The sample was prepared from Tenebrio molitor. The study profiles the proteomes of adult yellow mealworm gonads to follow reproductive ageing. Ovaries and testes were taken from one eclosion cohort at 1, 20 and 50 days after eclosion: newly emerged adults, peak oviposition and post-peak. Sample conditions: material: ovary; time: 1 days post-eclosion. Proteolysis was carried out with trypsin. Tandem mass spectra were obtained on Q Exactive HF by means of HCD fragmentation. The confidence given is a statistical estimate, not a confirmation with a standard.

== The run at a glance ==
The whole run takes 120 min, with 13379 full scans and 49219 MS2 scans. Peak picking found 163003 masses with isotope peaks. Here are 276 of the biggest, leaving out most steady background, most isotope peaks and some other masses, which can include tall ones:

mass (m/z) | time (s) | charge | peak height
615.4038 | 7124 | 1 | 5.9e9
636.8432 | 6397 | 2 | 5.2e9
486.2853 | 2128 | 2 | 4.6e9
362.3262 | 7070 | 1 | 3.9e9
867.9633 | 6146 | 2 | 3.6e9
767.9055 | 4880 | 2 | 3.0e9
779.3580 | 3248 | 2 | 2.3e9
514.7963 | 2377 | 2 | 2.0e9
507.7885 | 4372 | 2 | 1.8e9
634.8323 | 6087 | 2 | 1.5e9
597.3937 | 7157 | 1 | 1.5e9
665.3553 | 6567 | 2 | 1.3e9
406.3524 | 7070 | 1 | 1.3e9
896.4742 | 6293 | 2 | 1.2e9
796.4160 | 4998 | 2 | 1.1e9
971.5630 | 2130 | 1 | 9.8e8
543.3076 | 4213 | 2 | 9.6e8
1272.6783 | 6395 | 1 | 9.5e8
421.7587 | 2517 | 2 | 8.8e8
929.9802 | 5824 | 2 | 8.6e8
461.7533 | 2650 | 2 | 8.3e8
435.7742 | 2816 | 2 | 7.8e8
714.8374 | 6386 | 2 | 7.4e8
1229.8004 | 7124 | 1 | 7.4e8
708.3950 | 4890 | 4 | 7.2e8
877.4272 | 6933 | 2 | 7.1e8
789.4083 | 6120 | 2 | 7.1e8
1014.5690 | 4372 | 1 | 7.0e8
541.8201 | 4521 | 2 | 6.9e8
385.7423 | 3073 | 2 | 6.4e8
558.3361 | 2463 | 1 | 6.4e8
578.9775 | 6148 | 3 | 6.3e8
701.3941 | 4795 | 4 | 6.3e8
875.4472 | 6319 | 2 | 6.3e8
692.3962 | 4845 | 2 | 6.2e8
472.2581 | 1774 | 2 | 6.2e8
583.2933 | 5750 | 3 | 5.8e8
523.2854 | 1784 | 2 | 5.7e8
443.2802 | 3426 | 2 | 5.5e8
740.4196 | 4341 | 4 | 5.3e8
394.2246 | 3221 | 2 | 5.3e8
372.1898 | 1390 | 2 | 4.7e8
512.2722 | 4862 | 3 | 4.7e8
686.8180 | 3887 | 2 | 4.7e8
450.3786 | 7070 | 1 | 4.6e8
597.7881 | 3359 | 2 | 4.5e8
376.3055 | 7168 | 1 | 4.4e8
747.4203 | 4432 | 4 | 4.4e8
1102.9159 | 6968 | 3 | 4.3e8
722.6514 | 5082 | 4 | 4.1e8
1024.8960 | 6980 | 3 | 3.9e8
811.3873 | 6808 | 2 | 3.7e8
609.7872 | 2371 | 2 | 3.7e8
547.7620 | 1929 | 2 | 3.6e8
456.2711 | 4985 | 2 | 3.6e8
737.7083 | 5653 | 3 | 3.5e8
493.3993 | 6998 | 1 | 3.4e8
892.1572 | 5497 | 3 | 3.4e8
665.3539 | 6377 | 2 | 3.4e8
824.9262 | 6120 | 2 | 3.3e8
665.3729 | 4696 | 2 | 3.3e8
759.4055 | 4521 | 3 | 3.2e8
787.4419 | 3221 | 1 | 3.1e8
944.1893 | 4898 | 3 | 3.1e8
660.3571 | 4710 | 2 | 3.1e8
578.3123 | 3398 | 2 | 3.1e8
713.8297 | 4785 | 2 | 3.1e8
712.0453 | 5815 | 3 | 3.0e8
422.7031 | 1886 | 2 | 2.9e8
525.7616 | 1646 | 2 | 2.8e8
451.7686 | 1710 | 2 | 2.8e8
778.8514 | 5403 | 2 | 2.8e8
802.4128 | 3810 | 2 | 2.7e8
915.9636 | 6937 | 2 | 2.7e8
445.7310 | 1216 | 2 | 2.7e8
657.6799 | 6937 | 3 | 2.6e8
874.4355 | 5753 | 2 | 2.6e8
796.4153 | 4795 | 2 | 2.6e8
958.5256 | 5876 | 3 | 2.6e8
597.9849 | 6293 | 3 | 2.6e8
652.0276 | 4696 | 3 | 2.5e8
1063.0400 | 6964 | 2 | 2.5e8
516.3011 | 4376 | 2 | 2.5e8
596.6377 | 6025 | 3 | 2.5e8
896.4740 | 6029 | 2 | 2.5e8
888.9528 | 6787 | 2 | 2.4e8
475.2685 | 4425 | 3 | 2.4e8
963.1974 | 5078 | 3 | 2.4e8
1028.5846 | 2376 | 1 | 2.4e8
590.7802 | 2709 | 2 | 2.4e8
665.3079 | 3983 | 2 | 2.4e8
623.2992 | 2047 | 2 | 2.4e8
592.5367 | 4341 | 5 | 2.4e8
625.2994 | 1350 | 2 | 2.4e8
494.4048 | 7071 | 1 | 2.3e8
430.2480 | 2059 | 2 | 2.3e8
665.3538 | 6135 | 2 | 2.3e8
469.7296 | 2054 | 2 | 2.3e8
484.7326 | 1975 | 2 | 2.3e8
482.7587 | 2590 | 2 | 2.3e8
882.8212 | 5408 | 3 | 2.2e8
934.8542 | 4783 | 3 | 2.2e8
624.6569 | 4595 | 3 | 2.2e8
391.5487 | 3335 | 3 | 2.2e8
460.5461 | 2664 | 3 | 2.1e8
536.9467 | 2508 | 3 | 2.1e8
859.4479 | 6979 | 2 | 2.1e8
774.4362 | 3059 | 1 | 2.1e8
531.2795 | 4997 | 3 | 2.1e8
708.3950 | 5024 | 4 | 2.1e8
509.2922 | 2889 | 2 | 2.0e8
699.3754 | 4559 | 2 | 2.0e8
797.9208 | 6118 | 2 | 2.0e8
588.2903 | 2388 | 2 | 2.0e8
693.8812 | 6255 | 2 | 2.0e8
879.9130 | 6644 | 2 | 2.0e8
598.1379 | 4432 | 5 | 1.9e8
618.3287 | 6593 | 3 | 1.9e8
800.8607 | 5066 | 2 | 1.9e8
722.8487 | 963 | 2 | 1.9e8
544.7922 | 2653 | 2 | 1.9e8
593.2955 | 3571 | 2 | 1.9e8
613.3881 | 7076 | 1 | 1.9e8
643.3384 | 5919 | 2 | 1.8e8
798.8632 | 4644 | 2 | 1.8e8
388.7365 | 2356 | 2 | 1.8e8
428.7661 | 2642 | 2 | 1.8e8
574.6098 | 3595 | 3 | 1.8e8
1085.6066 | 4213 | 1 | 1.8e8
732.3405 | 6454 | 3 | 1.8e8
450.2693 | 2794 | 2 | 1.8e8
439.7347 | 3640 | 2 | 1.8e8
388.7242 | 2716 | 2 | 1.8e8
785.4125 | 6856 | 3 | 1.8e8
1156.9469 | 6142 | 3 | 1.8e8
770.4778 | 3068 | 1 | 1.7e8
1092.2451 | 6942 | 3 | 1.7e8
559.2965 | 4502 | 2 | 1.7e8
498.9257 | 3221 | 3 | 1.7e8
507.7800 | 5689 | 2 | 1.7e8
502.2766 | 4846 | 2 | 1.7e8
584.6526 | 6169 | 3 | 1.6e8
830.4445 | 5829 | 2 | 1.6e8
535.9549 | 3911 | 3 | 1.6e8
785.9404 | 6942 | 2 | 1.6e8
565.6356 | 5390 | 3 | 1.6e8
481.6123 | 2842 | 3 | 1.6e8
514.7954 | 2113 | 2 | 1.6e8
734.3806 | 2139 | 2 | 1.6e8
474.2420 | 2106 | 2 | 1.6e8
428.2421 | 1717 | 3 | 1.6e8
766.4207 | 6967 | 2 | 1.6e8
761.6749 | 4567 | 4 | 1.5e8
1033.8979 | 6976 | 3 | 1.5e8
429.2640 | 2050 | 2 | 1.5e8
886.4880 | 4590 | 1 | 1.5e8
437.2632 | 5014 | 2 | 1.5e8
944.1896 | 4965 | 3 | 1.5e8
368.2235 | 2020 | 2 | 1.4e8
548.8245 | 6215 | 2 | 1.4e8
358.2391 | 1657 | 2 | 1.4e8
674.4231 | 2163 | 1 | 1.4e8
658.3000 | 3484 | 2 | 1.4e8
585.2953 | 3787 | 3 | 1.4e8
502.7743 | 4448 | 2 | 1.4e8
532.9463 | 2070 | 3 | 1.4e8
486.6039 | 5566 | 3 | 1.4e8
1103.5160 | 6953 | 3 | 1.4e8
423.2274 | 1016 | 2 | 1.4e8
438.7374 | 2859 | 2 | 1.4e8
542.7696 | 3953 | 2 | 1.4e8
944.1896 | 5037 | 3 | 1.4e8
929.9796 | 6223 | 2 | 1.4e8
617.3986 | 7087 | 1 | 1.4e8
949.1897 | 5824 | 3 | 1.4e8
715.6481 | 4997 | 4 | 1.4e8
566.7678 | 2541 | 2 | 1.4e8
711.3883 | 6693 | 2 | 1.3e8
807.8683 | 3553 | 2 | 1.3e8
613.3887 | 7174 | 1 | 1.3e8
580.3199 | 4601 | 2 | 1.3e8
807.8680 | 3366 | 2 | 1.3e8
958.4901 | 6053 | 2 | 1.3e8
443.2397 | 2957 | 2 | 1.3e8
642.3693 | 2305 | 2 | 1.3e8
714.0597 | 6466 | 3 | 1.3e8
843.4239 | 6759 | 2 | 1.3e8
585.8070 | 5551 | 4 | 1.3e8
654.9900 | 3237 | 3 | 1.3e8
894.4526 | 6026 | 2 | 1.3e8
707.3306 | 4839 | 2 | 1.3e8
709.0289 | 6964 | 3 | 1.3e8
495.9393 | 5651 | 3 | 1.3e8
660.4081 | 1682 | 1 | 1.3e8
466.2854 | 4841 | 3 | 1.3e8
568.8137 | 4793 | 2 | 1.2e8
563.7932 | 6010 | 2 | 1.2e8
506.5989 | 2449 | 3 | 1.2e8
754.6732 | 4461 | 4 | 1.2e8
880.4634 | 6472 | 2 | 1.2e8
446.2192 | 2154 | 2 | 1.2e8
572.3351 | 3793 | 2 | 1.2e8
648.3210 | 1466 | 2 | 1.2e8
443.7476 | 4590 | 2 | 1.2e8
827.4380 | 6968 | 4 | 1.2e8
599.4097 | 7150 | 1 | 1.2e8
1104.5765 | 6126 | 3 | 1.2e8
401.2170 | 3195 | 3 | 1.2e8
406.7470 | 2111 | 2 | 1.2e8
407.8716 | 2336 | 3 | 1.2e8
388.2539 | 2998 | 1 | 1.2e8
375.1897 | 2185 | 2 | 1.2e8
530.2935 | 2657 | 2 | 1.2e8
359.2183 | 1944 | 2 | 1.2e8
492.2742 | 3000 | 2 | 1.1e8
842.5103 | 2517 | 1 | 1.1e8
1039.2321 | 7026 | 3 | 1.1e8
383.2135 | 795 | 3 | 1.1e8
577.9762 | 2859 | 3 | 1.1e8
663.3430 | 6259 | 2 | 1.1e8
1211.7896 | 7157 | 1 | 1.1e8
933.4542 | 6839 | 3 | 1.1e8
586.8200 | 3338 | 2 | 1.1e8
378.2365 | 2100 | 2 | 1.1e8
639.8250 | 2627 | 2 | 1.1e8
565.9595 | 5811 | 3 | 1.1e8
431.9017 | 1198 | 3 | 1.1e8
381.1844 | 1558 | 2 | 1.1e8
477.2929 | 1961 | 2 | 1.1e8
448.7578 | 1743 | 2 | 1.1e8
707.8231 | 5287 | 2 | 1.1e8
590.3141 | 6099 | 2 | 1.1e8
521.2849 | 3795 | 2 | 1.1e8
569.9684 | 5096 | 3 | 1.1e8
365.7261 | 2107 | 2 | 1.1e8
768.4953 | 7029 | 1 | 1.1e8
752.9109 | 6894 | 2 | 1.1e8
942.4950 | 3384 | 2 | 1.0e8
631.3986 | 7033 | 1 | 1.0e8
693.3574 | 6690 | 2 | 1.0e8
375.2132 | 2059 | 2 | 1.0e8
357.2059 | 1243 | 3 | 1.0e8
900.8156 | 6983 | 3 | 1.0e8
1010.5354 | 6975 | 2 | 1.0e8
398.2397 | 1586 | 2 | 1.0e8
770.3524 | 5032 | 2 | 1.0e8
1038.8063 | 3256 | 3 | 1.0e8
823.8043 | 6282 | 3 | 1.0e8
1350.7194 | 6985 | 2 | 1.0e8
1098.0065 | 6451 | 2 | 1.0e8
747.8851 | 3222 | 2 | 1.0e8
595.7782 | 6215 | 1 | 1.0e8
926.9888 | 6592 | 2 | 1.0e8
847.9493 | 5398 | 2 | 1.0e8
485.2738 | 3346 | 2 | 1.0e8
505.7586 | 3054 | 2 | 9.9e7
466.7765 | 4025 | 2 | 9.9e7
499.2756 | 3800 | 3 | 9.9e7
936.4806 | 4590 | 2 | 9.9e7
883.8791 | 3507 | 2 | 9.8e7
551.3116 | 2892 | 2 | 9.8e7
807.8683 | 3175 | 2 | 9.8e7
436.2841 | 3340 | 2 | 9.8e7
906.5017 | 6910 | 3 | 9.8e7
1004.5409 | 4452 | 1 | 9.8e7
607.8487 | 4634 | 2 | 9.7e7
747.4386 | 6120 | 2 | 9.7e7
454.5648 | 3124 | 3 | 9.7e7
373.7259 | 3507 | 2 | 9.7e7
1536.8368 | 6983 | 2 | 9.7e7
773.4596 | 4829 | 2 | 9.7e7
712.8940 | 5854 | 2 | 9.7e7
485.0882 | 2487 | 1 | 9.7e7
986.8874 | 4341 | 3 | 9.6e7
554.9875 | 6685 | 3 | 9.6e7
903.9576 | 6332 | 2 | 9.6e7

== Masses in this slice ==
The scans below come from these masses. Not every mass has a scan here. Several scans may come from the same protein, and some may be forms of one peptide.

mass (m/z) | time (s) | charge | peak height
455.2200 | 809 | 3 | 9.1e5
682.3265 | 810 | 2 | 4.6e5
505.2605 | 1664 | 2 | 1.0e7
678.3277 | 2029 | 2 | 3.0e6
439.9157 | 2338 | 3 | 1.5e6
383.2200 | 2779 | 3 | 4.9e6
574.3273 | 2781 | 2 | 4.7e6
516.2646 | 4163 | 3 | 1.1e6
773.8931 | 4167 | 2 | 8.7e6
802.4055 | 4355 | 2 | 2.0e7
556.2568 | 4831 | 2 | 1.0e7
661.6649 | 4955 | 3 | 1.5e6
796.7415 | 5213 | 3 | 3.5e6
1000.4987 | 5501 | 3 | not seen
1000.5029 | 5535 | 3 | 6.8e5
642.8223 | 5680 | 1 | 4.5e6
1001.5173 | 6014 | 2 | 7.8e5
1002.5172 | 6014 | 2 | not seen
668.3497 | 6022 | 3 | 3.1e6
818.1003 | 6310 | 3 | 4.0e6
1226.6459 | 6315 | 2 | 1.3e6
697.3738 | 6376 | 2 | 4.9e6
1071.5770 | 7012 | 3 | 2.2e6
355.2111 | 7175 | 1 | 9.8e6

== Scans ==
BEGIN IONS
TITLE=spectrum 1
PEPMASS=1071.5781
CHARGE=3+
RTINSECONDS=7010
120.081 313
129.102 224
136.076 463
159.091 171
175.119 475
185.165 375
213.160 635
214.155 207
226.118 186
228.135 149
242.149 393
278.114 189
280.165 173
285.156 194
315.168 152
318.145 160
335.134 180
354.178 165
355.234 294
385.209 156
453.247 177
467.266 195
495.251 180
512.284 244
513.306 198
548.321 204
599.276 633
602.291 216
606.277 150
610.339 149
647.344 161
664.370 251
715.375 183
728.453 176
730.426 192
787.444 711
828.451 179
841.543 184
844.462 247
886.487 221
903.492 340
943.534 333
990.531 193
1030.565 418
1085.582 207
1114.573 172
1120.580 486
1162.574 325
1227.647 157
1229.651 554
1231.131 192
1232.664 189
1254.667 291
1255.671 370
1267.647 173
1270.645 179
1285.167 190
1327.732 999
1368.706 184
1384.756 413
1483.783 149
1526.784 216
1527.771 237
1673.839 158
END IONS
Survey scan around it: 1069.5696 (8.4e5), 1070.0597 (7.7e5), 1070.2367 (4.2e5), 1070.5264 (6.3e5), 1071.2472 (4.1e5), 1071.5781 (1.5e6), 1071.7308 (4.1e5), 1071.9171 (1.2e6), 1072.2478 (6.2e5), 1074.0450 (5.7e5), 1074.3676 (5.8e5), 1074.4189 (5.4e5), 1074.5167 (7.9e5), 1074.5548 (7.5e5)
Candidate sequences:
1. IVVSNLQPTVTQDDVKELFEDIGQLLAAR selected as M+1 (80%)
2. something unlisted (20%)
Peak annotations: 175.119: y1 | 728.453: y7 | 1085.582: y10 | 1232.664: y11 | 1229.651: y22^2+ | 213.160: b2 | 513.306: b5 | 990.531: b18^2+ | 1483.783: b27^2+ | 1327.732: y12-H2O | 664.370: y12-H2O^2+ | 1285.167: y23-NH3^2+ | 185.165: a2 | 315.168: int SNL | 355.234: int QLL | 453.247: int NLQP | 120.081: imm. F

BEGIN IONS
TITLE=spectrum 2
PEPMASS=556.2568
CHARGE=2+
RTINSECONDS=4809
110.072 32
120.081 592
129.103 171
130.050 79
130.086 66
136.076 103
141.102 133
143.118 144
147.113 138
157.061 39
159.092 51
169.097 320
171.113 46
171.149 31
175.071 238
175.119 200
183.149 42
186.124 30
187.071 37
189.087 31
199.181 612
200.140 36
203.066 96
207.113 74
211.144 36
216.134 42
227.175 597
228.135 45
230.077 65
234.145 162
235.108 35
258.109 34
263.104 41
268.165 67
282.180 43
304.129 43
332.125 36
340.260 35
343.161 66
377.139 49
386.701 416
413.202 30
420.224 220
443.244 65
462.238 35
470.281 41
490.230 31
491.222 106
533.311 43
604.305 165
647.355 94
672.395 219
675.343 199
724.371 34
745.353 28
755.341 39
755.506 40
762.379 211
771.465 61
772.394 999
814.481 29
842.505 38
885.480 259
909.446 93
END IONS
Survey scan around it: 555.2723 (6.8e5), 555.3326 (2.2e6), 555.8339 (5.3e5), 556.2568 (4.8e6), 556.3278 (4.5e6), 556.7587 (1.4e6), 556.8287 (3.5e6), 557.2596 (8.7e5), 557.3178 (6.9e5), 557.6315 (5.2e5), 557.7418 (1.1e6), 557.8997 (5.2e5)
Candidate sequences:
1. DSFDNIWSK (99%)
Peak annotations: 147.113: y1 | 234.145: y2 | 420.224: y3 | 533.311: y4 | 647.355: y5 | 762.379: y6 | 909.446: y7 | 203.066: b2 | 129.103: y1-H2O | 130.086: y1-NH3 | 216.134: y2-H2O | 745.353: y6-NH3 | 490.230: y8-NH3^2+ | 332.125: b3-H2O | 175.071: a2 | 343.161: int DNI | 120.081: imm. F | 159.092: imm. W
Apparently also in the isolation window: LILPALNSDR (2+), giving 175.119: y1 | 227.175: b2 | 340.260: b3 | 491.222: y4 | 604.305: y5 | 675.343: y6 | 772.394: y7 | 885.480: y8

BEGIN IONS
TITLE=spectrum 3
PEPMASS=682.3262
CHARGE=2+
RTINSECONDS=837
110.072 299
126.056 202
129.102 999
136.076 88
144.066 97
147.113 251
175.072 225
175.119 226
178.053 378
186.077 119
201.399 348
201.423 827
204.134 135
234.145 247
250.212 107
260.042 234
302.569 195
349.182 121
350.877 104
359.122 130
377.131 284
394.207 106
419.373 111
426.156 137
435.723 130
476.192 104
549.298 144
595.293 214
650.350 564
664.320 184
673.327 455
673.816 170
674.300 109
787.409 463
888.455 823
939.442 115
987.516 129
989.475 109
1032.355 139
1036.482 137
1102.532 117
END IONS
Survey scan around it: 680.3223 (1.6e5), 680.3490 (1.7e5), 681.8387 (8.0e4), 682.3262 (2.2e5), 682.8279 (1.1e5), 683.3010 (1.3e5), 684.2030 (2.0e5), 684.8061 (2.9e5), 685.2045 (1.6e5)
Candidate sequences:
1. SSSDVTHTSISSR (99%)
Peak annotations: 175.119: y1 | 349.182: y3 | 549.298: y5 | 650.350: y6 | 787.409: y7 | 394.207: y7^2+ | 888.455: y8 | 987.516: y9 | 1102.532: y10 | 595.293: y11^2+ | 175.072: b2 | 377.131: b4 | 476.192: b5 | 435.723: y8-H2O^2+ | 359.122: b4-H2O | 673.327: prec-H2O^2+ | 673.816: prec-NH3^2+ | 110.072: imm. H

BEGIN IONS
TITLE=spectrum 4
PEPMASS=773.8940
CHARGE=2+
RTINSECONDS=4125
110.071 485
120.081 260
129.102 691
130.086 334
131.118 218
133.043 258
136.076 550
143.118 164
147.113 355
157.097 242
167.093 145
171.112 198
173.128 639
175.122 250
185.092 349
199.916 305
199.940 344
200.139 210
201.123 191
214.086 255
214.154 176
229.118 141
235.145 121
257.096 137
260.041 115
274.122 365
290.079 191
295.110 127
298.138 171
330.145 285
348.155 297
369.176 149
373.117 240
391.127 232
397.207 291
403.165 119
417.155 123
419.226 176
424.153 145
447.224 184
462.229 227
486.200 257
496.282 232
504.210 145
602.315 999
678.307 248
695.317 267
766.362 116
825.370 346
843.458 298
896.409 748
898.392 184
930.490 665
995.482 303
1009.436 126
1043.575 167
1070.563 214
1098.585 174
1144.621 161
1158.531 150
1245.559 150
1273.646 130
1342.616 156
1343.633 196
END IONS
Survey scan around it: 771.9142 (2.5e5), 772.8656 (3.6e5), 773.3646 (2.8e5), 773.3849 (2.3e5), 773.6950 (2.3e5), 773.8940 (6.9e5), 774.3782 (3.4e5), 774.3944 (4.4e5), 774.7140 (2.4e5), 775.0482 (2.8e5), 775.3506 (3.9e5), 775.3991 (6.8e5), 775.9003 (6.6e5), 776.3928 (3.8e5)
Candidate sequences:
1. IC(+57.02)ETLSAGLPAEASK (99%)
Peak annotations: 147.113: y1 | 602.315: y6 | 843.458: y9 | 930.490: y10 | 1043.575: y11 | 1144.621: y12 | 274.122: b2 | 403.165: b3 | 504.210: b4 | 129.102: y1-H2O | 130.086: y1-NH3 | 486.200: b4-H2O | 298.138: int PAE | 369.176: int PAEA | 373.117: int C(+57.02)ET-H2O | 391.127: int C(+57.02)ET | 133.043: imm. C(cam)

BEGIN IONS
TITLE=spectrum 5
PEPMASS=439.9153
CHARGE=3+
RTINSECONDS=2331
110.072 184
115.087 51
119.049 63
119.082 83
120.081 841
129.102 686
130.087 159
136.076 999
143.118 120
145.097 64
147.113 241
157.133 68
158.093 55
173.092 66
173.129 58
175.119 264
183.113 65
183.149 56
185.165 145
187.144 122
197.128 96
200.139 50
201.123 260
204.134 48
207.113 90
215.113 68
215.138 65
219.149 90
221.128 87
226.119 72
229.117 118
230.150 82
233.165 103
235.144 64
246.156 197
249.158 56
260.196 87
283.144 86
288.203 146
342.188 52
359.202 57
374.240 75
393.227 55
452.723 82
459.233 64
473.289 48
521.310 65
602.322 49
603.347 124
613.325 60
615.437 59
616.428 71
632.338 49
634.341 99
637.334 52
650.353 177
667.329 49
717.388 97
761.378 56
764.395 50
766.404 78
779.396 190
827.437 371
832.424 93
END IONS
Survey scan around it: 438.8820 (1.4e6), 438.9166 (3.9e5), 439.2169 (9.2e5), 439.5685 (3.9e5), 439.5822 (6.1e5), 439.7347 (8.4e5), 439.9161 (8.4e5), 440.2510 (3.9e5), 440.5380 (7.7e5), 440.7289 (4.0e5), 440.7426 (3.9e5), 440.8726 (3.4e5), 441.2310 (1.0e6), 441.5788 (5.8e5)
Candidate sequences:
1. IFTKPQIQDAR selected as M+1 (55%)
2. something unlisted (45%)
Peak annotations: 175.119: y1 | 246.156: y2 | 602.322: y5 | 827.437: y7 | 158.093: y1-NH3 | 233.165: a2 | 120.081: imm. F

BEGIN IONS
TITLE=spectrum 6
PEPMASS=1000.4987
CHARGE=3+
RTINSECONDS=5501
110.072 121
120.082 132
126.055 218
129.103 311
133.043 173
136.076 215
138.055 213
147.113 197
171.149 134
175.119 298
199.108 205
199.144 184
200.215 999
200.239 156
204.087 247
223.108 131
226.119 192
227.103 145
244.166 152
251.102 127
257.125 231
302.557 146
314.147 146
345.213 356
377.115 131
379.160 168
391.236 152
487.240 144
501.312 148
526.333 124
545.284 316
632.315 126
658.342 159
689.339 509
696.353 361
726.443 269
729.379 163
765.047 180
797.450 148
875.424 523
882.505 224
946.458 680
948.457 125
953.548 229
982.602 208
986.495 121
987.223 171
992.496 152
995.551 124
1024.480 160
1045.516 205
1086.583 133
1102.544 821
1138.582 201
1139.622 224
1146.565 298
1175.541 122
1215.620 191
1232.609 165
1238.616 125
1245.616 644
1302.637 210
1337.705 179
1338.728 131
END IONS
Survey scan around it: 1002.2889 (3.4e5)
Candidate sequences:
1. LPEQEVPPPVPAPQDTATDTSVAPSETPK selected as M+1 (60%)
2. LPEQEVPPPVPAPQ(+0.98)DTATDTSVAPSETPK (25%)
Peak annotations for the first candidate: 147.113: y1 | 244.166: y2 | 345.213: y3 | 658.342: y6 | 729.379: y7 | 1232.609: y12 | 696.353: b6 | 1086.583: b10 | 129.103: y1-H2O | 948.457: y19-NH3^2+

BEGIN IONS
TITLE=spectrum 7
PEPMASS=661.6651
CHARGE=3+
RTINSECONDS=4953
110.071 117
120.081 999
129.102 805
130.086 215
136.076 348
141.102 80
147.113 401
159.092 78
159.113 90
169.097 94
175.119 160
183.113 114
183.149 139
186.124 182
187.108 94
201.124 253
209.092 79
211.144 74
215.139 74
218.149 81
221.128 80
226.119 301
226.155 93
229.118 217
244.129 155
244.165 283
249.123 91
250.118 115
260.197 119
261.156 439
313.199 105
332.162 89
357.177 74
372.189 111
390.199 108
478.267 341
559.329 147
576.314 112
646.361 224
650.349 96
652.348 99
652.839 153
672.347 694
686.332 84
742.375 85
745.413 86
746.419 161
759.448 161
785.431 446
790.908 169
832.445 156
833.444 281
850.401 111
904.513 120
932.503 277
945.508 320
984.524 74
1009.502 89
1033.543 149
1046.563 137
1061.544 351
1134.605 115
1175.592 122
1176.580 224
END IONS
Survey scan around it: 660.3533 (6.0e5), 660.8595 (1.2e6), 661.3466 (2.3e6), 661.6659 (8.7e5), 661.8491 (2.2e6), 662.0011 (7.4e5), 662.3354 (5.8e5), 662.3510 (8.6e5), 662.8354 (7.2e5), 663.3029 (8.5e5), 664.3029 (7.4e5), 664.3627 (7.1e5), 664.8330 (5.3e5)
Candidate sequences:
1. LDSSPIEQETHGIFGQPK (90%)
Peak annotations: 147.113: y1 | 244.165: y2 | 576.314: y5 | 746.419: y7 | 984.524: y9 | 790.908: y14^2+ | 229.118: b2 | 129.102: y1-H2O | 130.086: y1-NH3 | 226.155: y2-H2O | 201.124: a2 | 110.071: imm. H | 120.081: imm. F
Apparently also in the isolation window: GAFTGEISPAMIK (2+), giving 260.197: y2 | 559.329: y5 | 646.361: y6 | 759.448: y7 | 945.508: y9

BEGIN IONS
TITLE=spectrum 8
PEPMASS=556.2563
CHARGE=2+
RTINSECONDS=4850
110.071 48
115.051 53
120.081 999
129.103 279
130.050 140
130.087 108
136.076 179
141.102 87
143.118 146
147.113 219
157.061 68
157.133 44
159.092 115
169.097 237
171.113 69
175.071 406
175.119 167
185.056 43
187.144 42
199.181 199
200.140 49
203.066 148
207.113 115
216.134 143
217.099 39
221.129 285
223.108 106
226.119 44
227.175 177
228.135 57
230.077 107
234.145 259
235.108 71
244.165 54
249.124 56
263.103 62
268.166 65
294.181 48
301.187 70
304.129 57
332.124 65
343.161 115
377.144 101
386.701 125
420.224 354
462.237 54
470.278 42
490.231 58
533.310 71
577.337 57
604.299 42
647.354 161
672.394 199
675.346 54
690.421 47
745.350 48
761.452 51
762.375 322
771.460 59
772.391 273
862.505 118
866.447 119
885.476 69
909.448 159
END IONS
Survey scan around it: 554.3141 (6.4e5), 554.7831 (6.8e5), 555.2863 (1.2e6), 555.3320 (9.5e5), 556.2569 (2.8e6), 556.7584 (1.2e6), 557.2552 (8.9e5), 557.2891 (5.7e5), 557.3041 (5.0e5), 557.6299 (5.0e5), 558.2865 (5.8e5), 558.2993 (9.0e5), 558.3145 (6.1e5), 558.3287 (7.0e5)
Same precursor as scan 2. The peaks in common include scan 2's b2, y1, y2, y3, y4, y5, y6 and y7.
Candidate sequences:
1. DSFDNIWSK (99%)
Peak annotations: 147.113: y1 | 234.145: y2 | 420.224: y3 | 533.310: y4 | 647.354: y5 | 762.375: y6 | 909.448: y7 | 203.066: b2 | 129.103: y1-H2O | 130.087: y1-NH3 | 216.134: y2-H2O | 745.350: y6-NH3 | 490.231: y8-NH3^2+ | 185.056: b2-H2O | 332.124: b3-H2O | 175.071: a2 | 200.140: int NI-CO | 207.113: int SF-CO | 217.099: int SF-H2O | 228.135: int NI | 230.077: int DN | 235.108: int SF | 263.103: int FD | 343.161: int DNI | 377.144: int FDN | 120.081: imm. F | 159.092: imm. W
Apparently also in the isolation window: TFTAIYLGPK (2+), giving 244.165: y2 | 249.124: b2 | 301.187: y3 | 577.337: y5 | 690.421: y6 | 761.452: y7 | 862.505: y8

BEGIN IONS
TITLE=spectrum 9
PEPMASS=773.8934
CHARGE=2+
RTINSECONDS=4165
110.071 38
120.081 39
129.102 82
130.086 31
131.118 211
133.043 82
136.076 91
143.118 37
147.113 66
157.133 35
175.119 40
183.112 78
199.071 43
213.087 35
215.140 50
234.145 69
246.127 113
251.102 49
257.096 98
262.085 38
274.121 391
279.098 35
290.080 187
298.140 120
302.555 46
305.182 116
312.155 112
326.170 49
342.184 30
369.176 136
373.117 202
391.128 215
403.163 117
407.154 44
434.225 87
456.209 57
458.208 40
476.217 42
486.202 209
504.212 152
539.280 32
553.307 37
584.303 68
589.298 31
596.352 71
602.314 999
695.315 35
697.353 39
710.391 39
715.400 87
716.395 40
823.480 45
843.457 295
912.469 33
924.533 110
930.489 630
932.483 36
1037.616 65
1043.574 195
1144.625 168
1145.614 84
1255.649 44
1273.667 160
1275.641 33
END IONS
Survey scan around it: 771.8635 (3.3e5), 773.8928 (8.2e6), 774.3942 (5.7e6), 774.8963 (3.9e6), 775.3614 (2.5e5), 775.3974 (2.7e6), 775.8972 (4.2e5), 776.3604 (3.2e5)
Same precursor as scan 4. The peaks in common include that scan's b3, b4, y1, y6, y9, y10, y11 and y12.
Candidate sequences:
1. IC(+57.02)ETLSAGLPAEASK (99%)
Peak annotations: 147.113: y1 | 234.145: y2 | 305.182: y3 | 434.225: y4 | 602.314: y6 | 715.400: y7 | 843.457: y9 | 930.489: y10 | 1043.574: y11 | 1144.625: y12 | 1273.667: y13 | 274.121: b2 | 403.163: b3 | 504.212: b4 | 129.102: y1-H2O | 130.086: y1-NH3 | 584.303: y6-H2O | 1255.649: y13-H2O | 486.202: b4-H2O | 246.127: a2 | 476.217: a4 | 215.140: int TL | 262.085: int C(+57.02)E-CO | 290.080: int C(+57.02)E | 298.140: int PAE | 369.176: int PAEA | 373.117: int C(+57.02)ET-H2O | 391.128: int C(+57.02)ET | 456.209: int PAEAS | 133.043: imm. C(cam)

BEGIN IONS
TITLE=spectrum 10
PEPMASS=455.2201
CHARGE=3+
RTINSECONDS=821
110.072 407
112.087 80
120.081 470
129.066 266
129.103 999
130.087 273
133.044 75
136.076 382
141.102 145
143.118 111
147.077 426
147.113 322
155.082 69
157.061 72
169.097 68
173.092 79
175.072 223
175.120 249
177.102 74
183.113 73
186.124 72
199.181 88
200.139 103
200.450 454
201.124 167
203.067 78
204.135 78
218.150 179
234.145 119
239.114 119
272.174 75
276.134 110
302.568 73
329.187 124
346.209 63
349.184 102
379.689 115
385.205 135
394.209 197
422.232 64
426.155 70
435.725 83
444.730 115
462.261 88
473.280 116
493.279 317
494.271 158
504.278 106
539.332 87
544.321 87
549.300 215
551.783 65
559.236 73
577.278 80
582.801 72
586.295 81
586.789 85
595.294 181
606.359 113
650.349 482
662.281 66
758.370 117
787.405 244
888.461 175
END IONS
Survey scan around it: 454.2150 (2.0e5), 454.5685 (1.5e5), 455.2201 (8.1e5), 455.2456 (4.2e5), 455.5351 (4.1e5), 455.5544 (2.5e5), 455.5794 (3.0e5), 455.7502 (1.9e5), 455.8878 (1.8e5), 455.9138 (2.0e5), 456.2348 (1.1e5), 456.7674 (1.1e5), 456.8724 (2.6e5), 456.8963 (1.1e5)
Same neutral mass as scan 3, at another charge and at about the same time. The peaks in common include that scan's y1, y3, y5, y6, y7, y7^2+, y8 and y11^2+.
Candidate sequences:
1. SSSDVTHTSISSR (99%)
Peak annotations: 175.120: y1 | 349.184: y3 | 462.261: y4 | 549.300: y5 | 650.349: y6 | 787.405: y7 | 394.209: y7^2+ | 888.461: y8 | 444.730: y8^2+ | 494.271: y9^2+ | 551.783: y10^2+ | 595.294: y11^2+ | 175.072: b2 | 385.205: y7-H2O^2+ | 435.725: y8-H2O^2+ | 586.295: y11-H2O^2+ | 586.789: y11-NH3^2+ | 157.061: b2-H2O | 559.236: b6-H2O | 147.077: a2 | 110.072: imm. H | 112.087: imm. R-NH3
Apparently also in the isolation window: AKKEEGDIFQAK (3+), giving 147.113: y1 | 200.139: b2 | 218.150: y2 | 346.209: y3 | 493.279: y4 | 606.359: y5 | 758.370: b7

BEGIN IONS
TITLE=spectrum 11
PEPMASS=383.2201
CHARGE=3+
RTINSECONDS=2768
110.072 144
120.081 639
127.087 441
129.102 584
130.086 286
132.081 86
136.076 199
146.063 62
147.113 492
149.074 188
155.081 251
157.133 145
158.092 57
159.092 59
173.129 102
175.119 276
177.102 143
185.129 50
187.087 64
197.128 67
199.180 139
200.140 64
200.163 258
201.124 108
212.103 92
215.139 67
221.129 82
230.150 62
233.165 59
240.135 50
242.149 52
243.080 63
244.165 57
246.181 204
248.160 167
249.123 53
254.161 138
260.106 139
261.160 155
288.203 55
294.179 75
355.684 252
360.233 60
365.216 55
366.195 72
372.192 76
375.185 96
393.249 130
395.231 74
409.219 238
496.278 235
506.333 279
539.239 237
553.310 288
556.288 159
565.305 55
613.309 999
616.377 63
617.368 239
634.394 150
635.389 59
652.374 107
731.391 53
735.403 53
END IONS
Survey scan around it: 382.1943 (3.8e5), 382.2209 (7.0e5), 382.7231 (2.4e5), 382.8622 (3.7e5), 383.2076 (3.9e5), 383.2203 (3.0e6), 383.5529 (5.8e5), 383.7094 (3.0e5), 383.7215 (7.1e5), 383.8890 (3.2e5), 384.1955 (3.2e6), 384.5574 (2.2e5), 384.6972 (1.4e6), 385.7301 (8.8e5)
Candidate sequences:
1. RPELGVTFTK (95%)
Peak annotations: 147.113: y1 | 248.160: y2 | 395.231: y3 | 254.161: b2 | 553.310: b5 | 652.374: b6 | 129.102: y1-H2O | 130.086: y1-NH3 | 230.150: y2-H2O | 240.135: b4-NH3^2+ | 496.278: int PELGV | 120.081: imm. F
Apparently also in the isolation window: GPGFSFR (2+), giving 155.081: b2 | 175.119: y1 | 212.103: b3 | 409.219: y3 | 556.288: y4 | 613.309: y5

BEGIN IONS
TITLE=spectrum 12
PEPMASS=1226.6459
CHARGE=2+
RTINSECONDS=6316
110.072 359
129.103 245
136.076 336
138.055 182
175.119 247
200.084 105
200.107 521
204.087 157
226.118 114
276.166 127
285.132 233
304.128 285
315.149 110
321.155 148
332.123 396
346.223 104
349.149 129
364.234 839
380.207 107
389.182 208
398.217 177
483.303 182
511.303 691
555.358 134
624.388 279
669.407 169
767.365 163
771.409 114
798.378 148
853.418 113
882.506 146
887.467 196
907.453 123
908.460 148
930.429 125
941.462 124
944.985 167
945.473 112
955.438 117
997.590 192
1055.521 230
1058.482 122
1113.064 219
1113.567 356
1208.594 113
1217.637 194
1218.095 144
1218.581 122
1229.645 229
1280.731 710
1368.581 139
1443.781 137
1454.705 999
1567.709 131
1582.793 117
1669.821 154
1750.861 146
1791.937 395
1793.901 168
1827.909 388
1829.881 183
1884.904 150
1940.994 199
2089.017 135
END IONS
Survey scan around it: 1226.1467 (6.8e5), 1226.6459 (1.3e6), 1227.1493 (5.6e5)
Candidate sequences:
1. IIHFIGTSKPWLQYFNTETR selected as M+1 (99%)
Peak annotations: 175.119: y1 | 276.166: y2 | 767.365: y6 | 930.429: y7 | 1058.482: y8 | 1454.705: y11 | 1582.793: y12 | 1669.821: y13 | 1827.909: y15 | 1940.994: y16 | 1113.064: y18^2+ | 364.234: b3 | 511.303: b4 | 624.388: b5 | 997.590: b9 | 1280.731: b11 | 346.223: b3-H2O | 1217.637: prec-NH3^2+ | 285.132: int HF | 398.217: int IHF | 110.072: imm. H | 136.076: imm. Y | 1113.567: y18^2+ M+1

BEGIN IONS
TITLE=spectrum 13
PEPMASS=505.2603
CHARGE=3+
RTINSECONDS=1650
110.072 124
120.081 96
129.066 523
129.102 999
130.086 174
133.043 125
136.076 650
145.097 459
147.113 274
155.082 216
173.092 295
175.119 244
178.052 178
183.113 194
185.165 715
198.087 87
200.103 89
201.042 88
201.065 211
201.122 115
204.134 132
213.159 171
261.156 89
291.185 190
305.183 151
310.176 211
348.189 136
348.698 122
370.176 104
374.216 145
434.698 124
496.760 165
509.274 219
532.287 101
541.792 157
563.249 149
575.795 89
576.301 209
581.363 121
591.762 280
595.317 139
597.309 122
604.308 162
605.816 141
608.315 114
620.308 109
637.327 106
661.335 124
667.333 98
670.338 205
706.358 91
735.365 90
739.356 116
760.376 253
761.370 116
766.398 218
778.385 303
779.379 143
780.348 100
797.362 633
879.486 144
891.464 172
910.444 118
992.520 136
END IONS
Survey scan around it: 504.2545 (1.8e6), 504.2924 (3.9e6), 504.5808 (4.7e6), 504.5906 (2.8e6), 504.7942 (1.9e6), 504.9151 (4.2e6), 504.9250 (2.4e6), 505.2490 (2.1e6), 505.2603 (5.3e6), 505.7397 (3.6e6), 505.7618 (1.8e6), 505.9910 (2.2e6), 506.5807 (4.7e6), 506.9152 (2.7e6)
Candidate sequences:
1. TAEQSALDDHLRR selected as M+2 (99%)
Peak annotations: 175.119: y1 | 581.363: y4 | 291.185: y4^2+ | 348.698: y5^2+ | 541.792: y9^2+ | 605.816: y10^2+ | 670.338: y11^2+ | 173.092: b2 | 597.309: y10-NH3^2+ | 661.335: y11-H2O^2+ | 155.082: b2-H2O | 145.097: a2 | 110.072: imm. H

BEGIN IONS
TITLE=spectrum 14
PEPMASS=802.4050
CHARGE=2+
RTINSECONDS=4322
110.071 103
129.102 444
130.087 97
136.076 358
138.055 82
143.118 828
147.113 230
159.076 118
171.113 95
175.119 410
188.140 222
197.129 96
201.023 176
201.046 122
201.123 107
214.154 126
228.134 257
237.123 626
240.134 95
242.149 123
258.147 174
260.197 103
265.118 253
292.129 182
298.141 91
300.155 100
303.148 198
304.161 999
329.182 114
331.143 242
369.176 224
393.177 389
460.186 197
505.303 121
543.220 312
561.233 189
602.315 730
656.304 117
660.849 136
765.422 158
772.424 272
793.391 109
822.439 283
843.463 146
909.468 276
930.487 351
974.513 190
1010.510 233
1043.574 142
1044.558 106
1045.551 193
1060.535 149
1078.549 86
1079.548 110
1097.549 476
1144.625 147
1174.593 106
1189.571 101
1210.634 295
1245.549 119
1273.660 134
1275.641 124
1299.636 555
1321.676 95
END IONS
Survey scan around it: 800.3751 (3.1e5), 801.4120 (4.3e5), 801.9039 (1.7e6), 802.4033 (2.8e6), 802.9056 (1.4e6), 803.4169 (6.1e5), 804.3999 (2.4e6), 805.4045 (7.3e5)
Relative to scan 4, the neutral mass is about 57.02 Da heavier. The peaks in common include that scan's y1, y6, y9, y10, y11 and y12. Moved by the same mass: scan 4's b2 to 331.143, b3 to 460.186, b4 to 561.233.
Candidate sequences:
1. (+57.02)-IC(+57.02)ETLSAGLPAEASK (90%)
Peak annotations: 147.113: y1 | 602.315: y6 | 772.424: y8 | 843.463: y9 | 930.487: y10 | 1043.574: y11 | 1144.625: y12 | 1273.660: y13 | 171.113: b1 | 331.143: b2 | 460.186: b3 | 561.233: b4 | 1299.636: b12 | 129.102: y1-H2O | 130.087: y1-NH3 | 543.220: b4-H2O | 656.304: b5-H2O | 143.118: a1 | 303.148: a2 | 793.391: prec-H2O^2+ | 242.149: int AGL | 298.141: int PAE | 329.182: int LSAG | 369.176: int PAEA

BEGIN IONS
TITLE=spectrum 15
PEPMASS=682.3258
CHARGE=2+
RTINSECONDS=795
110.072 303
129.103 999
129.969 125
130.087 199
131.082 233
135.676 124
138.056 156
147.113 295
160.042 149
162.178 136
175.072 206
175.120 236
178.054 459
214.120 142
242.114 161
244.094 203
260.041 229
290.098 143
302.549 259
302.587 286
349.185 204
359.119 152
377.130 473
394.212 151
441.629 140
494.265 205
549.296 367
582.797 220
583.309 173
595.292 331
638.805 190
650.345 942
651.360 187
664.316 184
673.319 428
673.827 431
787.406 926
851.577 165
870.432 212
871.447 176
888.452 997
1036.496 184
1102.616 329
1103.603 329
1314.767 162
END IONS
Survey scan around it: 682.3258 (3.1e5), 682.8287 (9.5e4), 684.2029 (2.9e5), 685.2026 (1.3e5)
The same precursor as scan 3. The peaks in common include scan 3's y1, y3, y5, y6, y7, y7^2+, y8 and y11^2+.
Candidate sequences:
1. SSSDVTHTSISSR (99%)
Peak annotations: 175.120: y1 | 349.185: y3 | 549.296: y5 | 650.345: y6 | 787.406: y7 | 394.212: y7^2+ | 888.452: y8 | 494.265: y9^2+ | 595.292: y11^2+ | 638.805: y12^2+ | 175.072: b2 | 377.130: b4 | 870.432: y8-H2O | 244.094: b3-H2O | 359.119: b4-H2O | 673.319: prec-H2O^2+ | 290.098: int SSD | 110.072: imm. H | 673.827: prec-H2O^2+ M+1

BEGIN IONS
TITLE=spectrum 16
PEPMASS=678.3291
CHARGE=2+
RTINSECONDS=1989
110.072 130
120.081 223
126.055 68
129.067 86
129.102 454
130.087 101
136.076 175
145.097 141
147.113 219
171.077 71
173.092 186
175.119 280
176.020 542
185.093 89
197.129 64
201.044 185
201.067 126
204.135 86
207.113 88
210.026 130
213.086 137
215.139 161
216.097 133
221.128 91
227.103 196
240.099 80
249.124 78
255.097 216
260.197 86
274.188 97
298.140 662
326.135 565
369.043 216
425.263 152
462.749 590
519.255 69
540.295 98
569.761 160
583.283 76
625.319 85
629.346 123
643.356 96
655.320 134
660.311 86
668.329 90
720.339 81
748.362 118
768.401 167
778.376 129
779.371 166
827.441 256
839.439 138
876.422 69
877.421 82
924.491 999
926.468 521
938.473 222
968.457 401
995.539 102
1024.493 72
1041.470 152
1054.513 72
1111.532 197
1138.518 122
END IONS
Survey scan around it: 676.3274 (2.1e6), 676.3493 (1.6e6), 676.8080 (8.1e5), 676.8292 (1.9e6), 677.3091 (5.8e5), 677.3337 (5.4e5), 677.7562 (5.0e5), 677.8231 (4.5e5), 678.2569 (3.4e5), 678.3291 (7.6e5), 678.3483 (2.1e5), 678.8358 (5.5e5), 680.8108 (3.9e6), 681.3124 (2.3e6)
Candidate sequences:
1. TAEQSALDDHLR (99%)
Peak annotations: 175.119: y1 | 425.263: y3 | 540.295: y4 | 655.320: y5 | 768.401: y6 | 839.439: y7 | 926.468: y8 | 173.092: b2 | 519.255: y9-NH3^2+ | 583.283: y10-H2O^2+ | 145.097: a2 | 110.072: imm. H

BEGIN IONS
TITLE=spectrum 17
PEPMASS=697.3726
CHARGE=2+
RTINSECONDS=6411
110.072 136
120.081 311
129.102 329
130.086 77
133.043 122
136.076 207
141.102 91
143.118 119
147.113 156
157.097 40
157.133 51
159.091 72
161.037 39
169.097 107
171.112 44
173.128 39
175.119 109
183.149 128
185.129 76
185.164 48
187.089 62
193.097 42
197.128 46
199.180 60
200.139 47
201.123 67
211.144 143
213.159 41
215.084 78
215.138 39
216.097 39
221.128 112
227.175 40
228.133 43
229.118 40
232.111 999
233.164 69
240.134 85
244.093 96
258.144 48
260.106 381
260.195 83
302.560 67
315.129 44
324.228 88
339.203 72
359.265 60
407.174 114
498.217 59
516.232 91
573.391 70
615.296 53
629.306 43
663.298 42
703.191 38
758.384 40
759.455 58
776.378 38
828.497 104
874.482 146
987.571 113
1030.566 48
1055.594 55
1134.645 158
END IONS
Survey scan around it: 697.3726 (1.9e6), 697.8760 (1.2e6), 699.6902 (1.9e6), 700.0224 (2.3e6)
Candidate sequences:
1. C(+57.02)VFLDADTLVLK (99%)
Peak annotations: 147.113: y1 | 260.195: y2 | 359.265: y3 | 573.391: y5 | 759.455: y7 | 874.482: y8 | 987.571: y9 | 1134.645: y10 | 260.106: b2 | 407.174: b3 | 129.102: y1-H2O | 130.086: y1-NH3 | 133.043: a1 | 232.111: a2 | 185.164: int LV-CO | 197.128: int TL-H2O | 201.123: int LD-CO | 213.159: int LV | 215.138: int TL | 229.118: int LD | 120.081: imm. F

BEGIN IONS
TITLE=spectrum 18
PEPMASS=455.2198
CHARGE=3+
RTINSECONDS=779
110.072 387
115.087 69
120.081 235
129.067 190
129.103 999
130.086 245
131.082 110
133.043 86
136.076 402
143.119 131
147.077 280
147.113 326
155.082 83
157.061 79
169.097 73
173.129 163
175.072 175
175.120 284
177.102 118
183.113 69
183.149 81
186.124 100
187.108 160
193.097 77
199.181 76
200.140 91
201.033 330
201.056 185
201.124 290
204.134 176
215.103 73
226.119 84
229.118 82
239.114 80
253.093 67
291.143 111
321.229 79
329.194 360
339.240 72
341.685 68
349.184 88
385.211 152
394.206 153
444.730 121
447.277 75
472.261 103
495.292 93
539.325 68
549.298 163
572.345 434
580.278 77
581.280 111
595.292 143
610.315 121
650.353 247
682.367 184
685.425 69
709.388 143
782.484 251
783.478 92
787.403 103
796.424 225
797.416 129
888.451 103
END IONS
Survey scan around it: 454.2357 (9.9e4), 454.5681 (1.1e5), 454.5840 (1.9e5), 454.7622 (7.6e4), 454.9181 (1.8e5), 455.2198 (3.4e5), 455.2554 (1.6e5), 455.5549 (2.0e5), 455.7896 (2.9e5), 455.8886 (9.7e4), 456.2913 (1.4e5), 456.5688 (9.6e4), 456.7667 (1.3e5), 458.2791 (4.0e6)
The same neutral mass as scan 3, at another charge. The peaks in common include that scan's y1, y3, y5, y6, y7, y7^2+, y8 and y11^2+.
Candidate sequences:
1. SSSDVTHTSISSR (99%)
Peak annotations: 175.120: y1 | 349.184: y3 | 549.298: y5 | 650.353: y6 | 787.403: y7 | 394.206: y7^2+ | 888.451: y8 | 444.730: y8^2+ | 595.292: y11^2+ | 175.072: b2 | 157.061: b2-H2O | 147.077: a2 | 110.072: imm. H

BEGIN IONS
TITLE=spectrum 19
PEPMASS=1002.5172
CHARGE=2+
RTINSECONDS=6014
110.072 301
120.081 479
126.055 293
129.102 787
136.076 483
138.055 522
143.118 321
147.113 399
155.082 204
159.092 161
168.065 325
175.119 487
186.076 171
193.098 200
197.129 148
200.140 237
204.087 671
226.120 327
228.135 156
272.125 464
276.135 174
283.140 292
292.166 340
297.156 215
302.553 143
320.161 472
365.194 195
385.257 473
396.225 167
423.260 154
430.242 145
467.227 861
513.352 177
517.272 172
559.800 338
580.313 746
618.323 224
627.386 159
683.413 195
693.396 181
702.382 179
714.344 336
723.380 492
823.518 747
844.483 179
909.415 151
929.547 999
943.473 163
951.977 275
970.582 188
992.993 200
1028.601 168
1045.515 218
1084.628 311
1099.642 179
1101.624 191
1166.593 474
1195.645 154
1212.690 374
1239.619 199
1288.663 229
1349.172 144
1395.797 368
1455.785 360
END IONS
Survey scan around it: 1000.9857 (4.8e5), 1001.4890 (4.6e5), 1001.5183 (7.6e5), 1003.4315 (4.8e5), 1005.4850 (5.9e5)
Candidate sequences:
1. GDVFQGWQNFPVNKPLR selected as M+2 (90%)
2. GDVFQ(+0.98)GWQNFPVNKPLR selected as M+1 (5%)
Peak annotations for the first candidate: 175.119: y1 | 385.257: y3 | 513.352: y4 | 823.518: y7 | 970.582: y8 | 1084.628: y9 | 1212.690: y10 | 1455.785: y12 | 272.125: b3 | 120.081: imm. F | 159.092: imm. W

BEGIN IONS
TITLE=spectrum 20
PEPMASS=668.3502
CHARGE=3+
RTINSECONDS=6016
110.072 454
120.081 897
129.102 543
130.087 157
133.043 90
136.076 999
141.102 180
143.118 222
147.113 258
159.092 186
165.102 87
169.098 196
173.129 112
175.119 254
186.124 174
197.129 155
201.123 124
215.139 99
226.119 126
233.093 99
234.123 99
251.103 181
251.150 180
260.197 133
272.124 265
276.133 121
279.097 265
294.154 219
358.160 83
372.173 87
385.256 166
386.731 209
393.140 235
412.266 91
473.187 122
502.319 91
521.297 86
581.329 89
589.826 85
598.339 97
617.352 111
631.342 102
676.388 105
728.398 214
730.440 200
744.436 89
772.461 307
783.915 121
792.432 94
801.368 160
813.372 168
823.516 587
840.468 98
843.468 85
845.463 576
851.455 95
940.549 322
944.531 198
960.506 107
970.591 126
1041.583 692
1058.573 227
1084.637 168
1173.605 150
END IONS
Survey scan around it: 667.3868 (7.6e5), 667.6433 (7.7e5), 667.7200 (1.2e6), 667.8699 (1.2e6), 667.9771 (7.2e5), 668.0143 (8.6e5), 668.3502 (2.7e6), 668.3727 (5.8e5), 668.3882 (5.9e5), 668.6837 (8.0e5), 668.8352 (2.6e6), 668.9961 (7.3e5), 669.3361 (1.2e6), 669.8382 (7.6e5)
Candidate sequences:
1. GDVFQGWQNFPVNKPLR selected as M+1 (99%)
Peak annotations: 175.119: y1 | 385.256: y3 | 823.516: y7 | 412.266: y7^2+ | 970.591: y8 | 1084.637: y9 | 728.398: y12^2+ | 792.432: y13^2+ | 272.124: b3 | 598.339: y10-NH3^2+ | 783.915: y13-NH3^2+ | 120.081: imm. F | 159.092: imm. W

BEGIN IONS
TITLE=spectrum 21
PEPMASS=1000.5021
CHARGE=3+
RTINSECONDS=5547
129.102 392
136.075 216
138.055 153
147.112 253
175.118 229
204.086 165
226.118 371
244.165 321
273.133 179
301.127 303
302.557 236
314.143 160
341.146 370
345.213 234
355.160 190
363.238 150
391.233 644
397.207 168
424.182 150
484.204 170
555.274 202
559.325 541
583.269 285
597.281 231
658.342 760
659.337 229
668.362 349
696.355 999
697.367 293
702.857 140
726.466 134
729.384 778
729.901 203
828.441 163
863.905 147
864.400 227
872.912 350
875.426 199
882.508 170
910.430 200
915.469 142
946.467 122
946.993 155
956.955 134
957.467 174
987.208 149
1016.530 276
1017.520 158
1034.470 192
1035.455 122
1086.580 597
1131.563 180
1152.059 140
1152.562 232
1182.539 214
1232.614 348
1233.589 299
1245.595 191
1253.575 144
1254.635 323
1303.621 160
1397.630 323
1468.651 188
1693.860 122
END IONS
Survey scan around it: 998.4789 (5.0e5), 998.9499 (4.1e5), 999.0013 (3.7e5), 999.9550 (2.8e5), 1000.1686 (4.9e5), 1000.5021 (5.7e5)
Candidate sequences:
1. LPEQEVPPPVPAPQDTATDTSVAPSETPK selected as M+1 (99%)
Peak annotations: 147.112: y1 | 244.165: y2 | 345.213: y3 | 658.342: y6 | 729.384: y7 | 828.441: y8 | 915.469: y9 | 1016.530: y10 | 1131.563: y11 | 1232.614: y12 | 1303.621: y13 | 702.857: y14^2+ | 872.912: y17^2+ | 956.955: y19^2+ | 1152.059: y23^2+ | 597.281: b5 | 696.355: b6 | 1086.580: b10 | 129.102: y1-H2O | 863.905: y17-H2O^2+ | 864.400: y17-NH3^2+ | 668.362: a6 | 341.146: int PQD | 355.160: int PEQ | 391.233: int VPPP | 484.204: int PEQE | 559.325: int PPPVPA | 583.269: int PEQEV | 1152.562: y23^2+ M+1

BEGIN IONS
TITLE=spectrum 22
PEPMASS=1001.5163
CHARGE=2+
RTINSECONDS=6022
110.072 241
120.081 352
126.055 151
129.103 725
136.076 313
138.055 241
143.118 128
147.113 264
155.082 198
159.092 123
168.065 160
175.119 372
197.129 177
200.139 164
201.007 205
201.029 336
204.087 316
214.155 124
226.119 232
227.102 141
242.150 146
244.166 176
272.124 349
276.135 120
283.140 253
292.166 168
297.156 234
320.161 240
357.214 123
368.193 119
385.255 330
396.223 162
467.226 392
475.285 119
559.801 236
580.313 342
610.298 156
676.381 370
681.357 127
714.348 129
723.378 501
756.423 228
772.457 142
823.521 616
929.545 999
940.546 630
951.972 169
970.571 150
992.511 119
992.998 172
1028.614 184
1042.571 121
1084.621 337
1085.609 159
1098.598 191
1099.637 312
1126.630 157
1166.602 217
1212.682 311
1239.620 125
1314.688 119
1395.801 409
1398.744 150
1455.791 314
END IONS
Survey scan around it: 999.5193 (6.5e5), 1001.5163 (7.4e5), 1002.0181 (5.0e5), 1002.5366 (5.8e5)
Candidate sequences:
1. GDVFQGWQNFPVNKPLR (99%)
Peak annotations: 175.119: y1 | 385.255: y3 | 823.521: y7 | 970.571: y8 | 1084.621: y9 | 1212.682: y10 | 1398.744: y11 | 1455.791: y12 | 272.124: b3 | 992.511: prec-H2O^2+ | 992.998: prec-NH3^2+ | 120.081: imm. F | 159.092: imm. W

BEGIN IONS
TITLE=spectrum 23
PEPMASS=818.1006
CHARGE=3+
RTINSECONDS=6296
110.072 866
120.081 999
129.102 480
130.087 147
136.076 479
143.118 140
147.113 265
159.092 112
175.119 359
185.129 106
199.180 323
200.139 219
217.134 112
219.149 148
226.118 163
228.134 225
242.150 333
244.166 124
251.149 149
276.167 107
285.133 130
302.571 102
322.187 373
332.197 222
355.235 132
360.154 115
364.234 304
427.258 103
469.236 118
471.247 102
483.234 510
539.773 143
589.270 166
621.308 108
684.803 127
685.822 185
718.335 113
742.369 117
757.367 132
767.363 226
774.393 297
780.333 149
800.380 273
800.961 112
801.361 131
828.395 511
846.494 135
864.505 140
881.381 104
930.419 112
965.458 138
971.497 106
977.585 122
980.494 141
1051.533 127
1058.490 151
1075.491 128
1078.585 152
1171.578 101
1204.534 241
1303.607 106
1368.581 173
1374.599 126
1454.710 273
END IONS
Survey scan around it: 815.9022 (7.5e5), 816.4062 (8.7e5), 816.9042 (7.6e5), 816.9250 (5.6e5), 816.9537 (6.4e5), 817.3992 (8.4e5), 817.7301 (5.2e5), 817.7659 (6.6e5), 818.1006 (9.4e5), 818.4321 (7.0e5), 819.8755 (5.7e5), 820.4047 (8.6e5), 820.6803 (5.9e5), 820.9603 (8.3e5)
Candidate sequences:
1. IIHFIGTSKPWLQYFNTETR selected as M+1 (90%)
Peak annotations: 175.119: y1 | 276.167: y2 | 767.363: y6 | 930.419: y7 | 1058.490: y8 | 1171.578: y9 | 1454.710: y11 | 364.234: b3 | 332.197: b6-H2O^2+ | 199.180: a2 | 110.072: imm. H | 120.081: imm. F | 136.076: imm. Y | 159.092: imm. W

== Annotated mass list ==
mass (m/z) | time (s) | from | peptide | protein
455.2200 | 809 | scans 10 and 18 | SSSDVTHTSISSR | glycogenin glucosyltransferase (A0A8J6HH77)
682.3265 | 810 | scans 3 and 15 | SSSDVTHTSISSR | glycogenin glucosyltransferase (A0A8J6HH77)
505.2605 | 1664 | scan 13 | TAEQSALDDHLRR selected as M+2 | glycogenin glucosyltransferase (A0A8J6HH77)
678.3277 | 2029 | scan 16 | TAEQSALDDHLR | glycogenin glucosyltransferase (A0A8J6HH77)
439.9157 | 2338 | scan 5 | IFTKPQIQDAR selected as M+1 (uncertain) | RRM domain-containing protein (A0A8J6HTU3), if the peptide is right
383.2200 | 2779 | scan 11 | RPELGVTFTK | glycogenin glucosyltransferase (A0A8J6HH77)
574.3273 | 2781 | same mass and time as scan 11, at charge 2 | RPELGVTFTK | glycogenin glucosyltransferase (A0A8J6HH77)
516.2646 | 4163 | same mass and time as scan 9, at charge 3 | IC(+57.02)ETLSAGLPAEASK | glycogenin glucosyltransferase (A0A8J6HH77)
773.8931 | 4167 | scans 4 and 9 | IC(+57.02)ETLSAGLPAEASK | glycogenin glucosyltransferase (A0A8J6HH77)
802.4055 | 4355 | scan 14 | (+57.02)-IC(+57.02)ETLSAGLPAEASK | glycogenin glucosyltransferase (A0A8J6HH77)
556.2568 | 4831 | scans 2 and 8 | DSFDNIWSK | glycogenin glucosyltransferase (A0A8J6HH77)
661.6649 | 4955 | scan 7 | LDSSPIEQETHGIFGQPK | RRM domain-containing protein (A0A8J6HTU3)
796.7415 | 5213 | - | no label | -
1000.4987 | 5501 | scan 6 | LPEQEVPPPVPAPQDTATDTSVAPSETPK selected as M+1 (uncertain) | glycogenin glucosyltransferase (A0A8J6HH77)
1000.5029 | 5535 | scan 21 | LPEQEVPPPVPAPQDTATDTSVAPSETPK selected as M+1 | glycogenin glucosyltransferase (A0A8J6HH77)
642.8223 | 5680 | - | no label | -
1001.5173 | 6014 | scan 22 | GDVFQGWQNFPVNKPLR | RRM domain-containing protein (A0A8J6HTU3)
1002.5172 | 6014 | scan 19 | GDVFQGWQNFPVNKPLR selected as M+2 | RRM domain-containing protein (A0A8J6HTU3)
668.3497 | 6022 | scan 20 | GDVFQGWQNFPVNKPLR selected as M+1 | RRM domain-containing protein (A0A8J6HTU3)
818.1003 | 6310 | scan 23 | IIHFIGTSKPWLQYFNTETR selected as M+1 | glycogenin glucosyltransferase (A0A8J6HH77)
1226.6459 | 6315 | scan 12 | IIHFIGTSKPWLQYFNTETR selected as M+1 | glycogenin glucosyltransferase (A0A8J6HH77)
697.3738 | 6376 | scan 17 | C(+57.02)VFLDADTLVLK | glycogenin glucosyltransferase (A0A8J6HH77)
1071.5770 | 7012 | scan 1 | IVVSNLQPTVTQDDVKELFEDIGQLLAAR selected as M+1 (uncertain) | RRM domain-containing protein (A0A8J6HTU3), if the peptide is right
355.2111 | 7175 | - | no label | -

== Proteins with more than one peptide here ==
- Scans 2, 3, 4, 6, 8, 9, 10, 11, 12, 13, 14, 15, 16, 17, 18, 21 and 23: 9 peptides of glycogenin glucosyltransferase (GEV33_004062, A0A8J6HH77). These scans cover residues 31-40, 52-63, 164-183, 220-232, 475-487, 501-524 and 531-559 of its 997 residues.
- Scans 7, 19, 20 and 22: 2 peptides of RRM domain-containing protein (GEV33_002683, A0A8J6HTU3). These scans cover residues 204-220 and 260-277 of its 375 residues. Scans 1 and 5 may belong here too.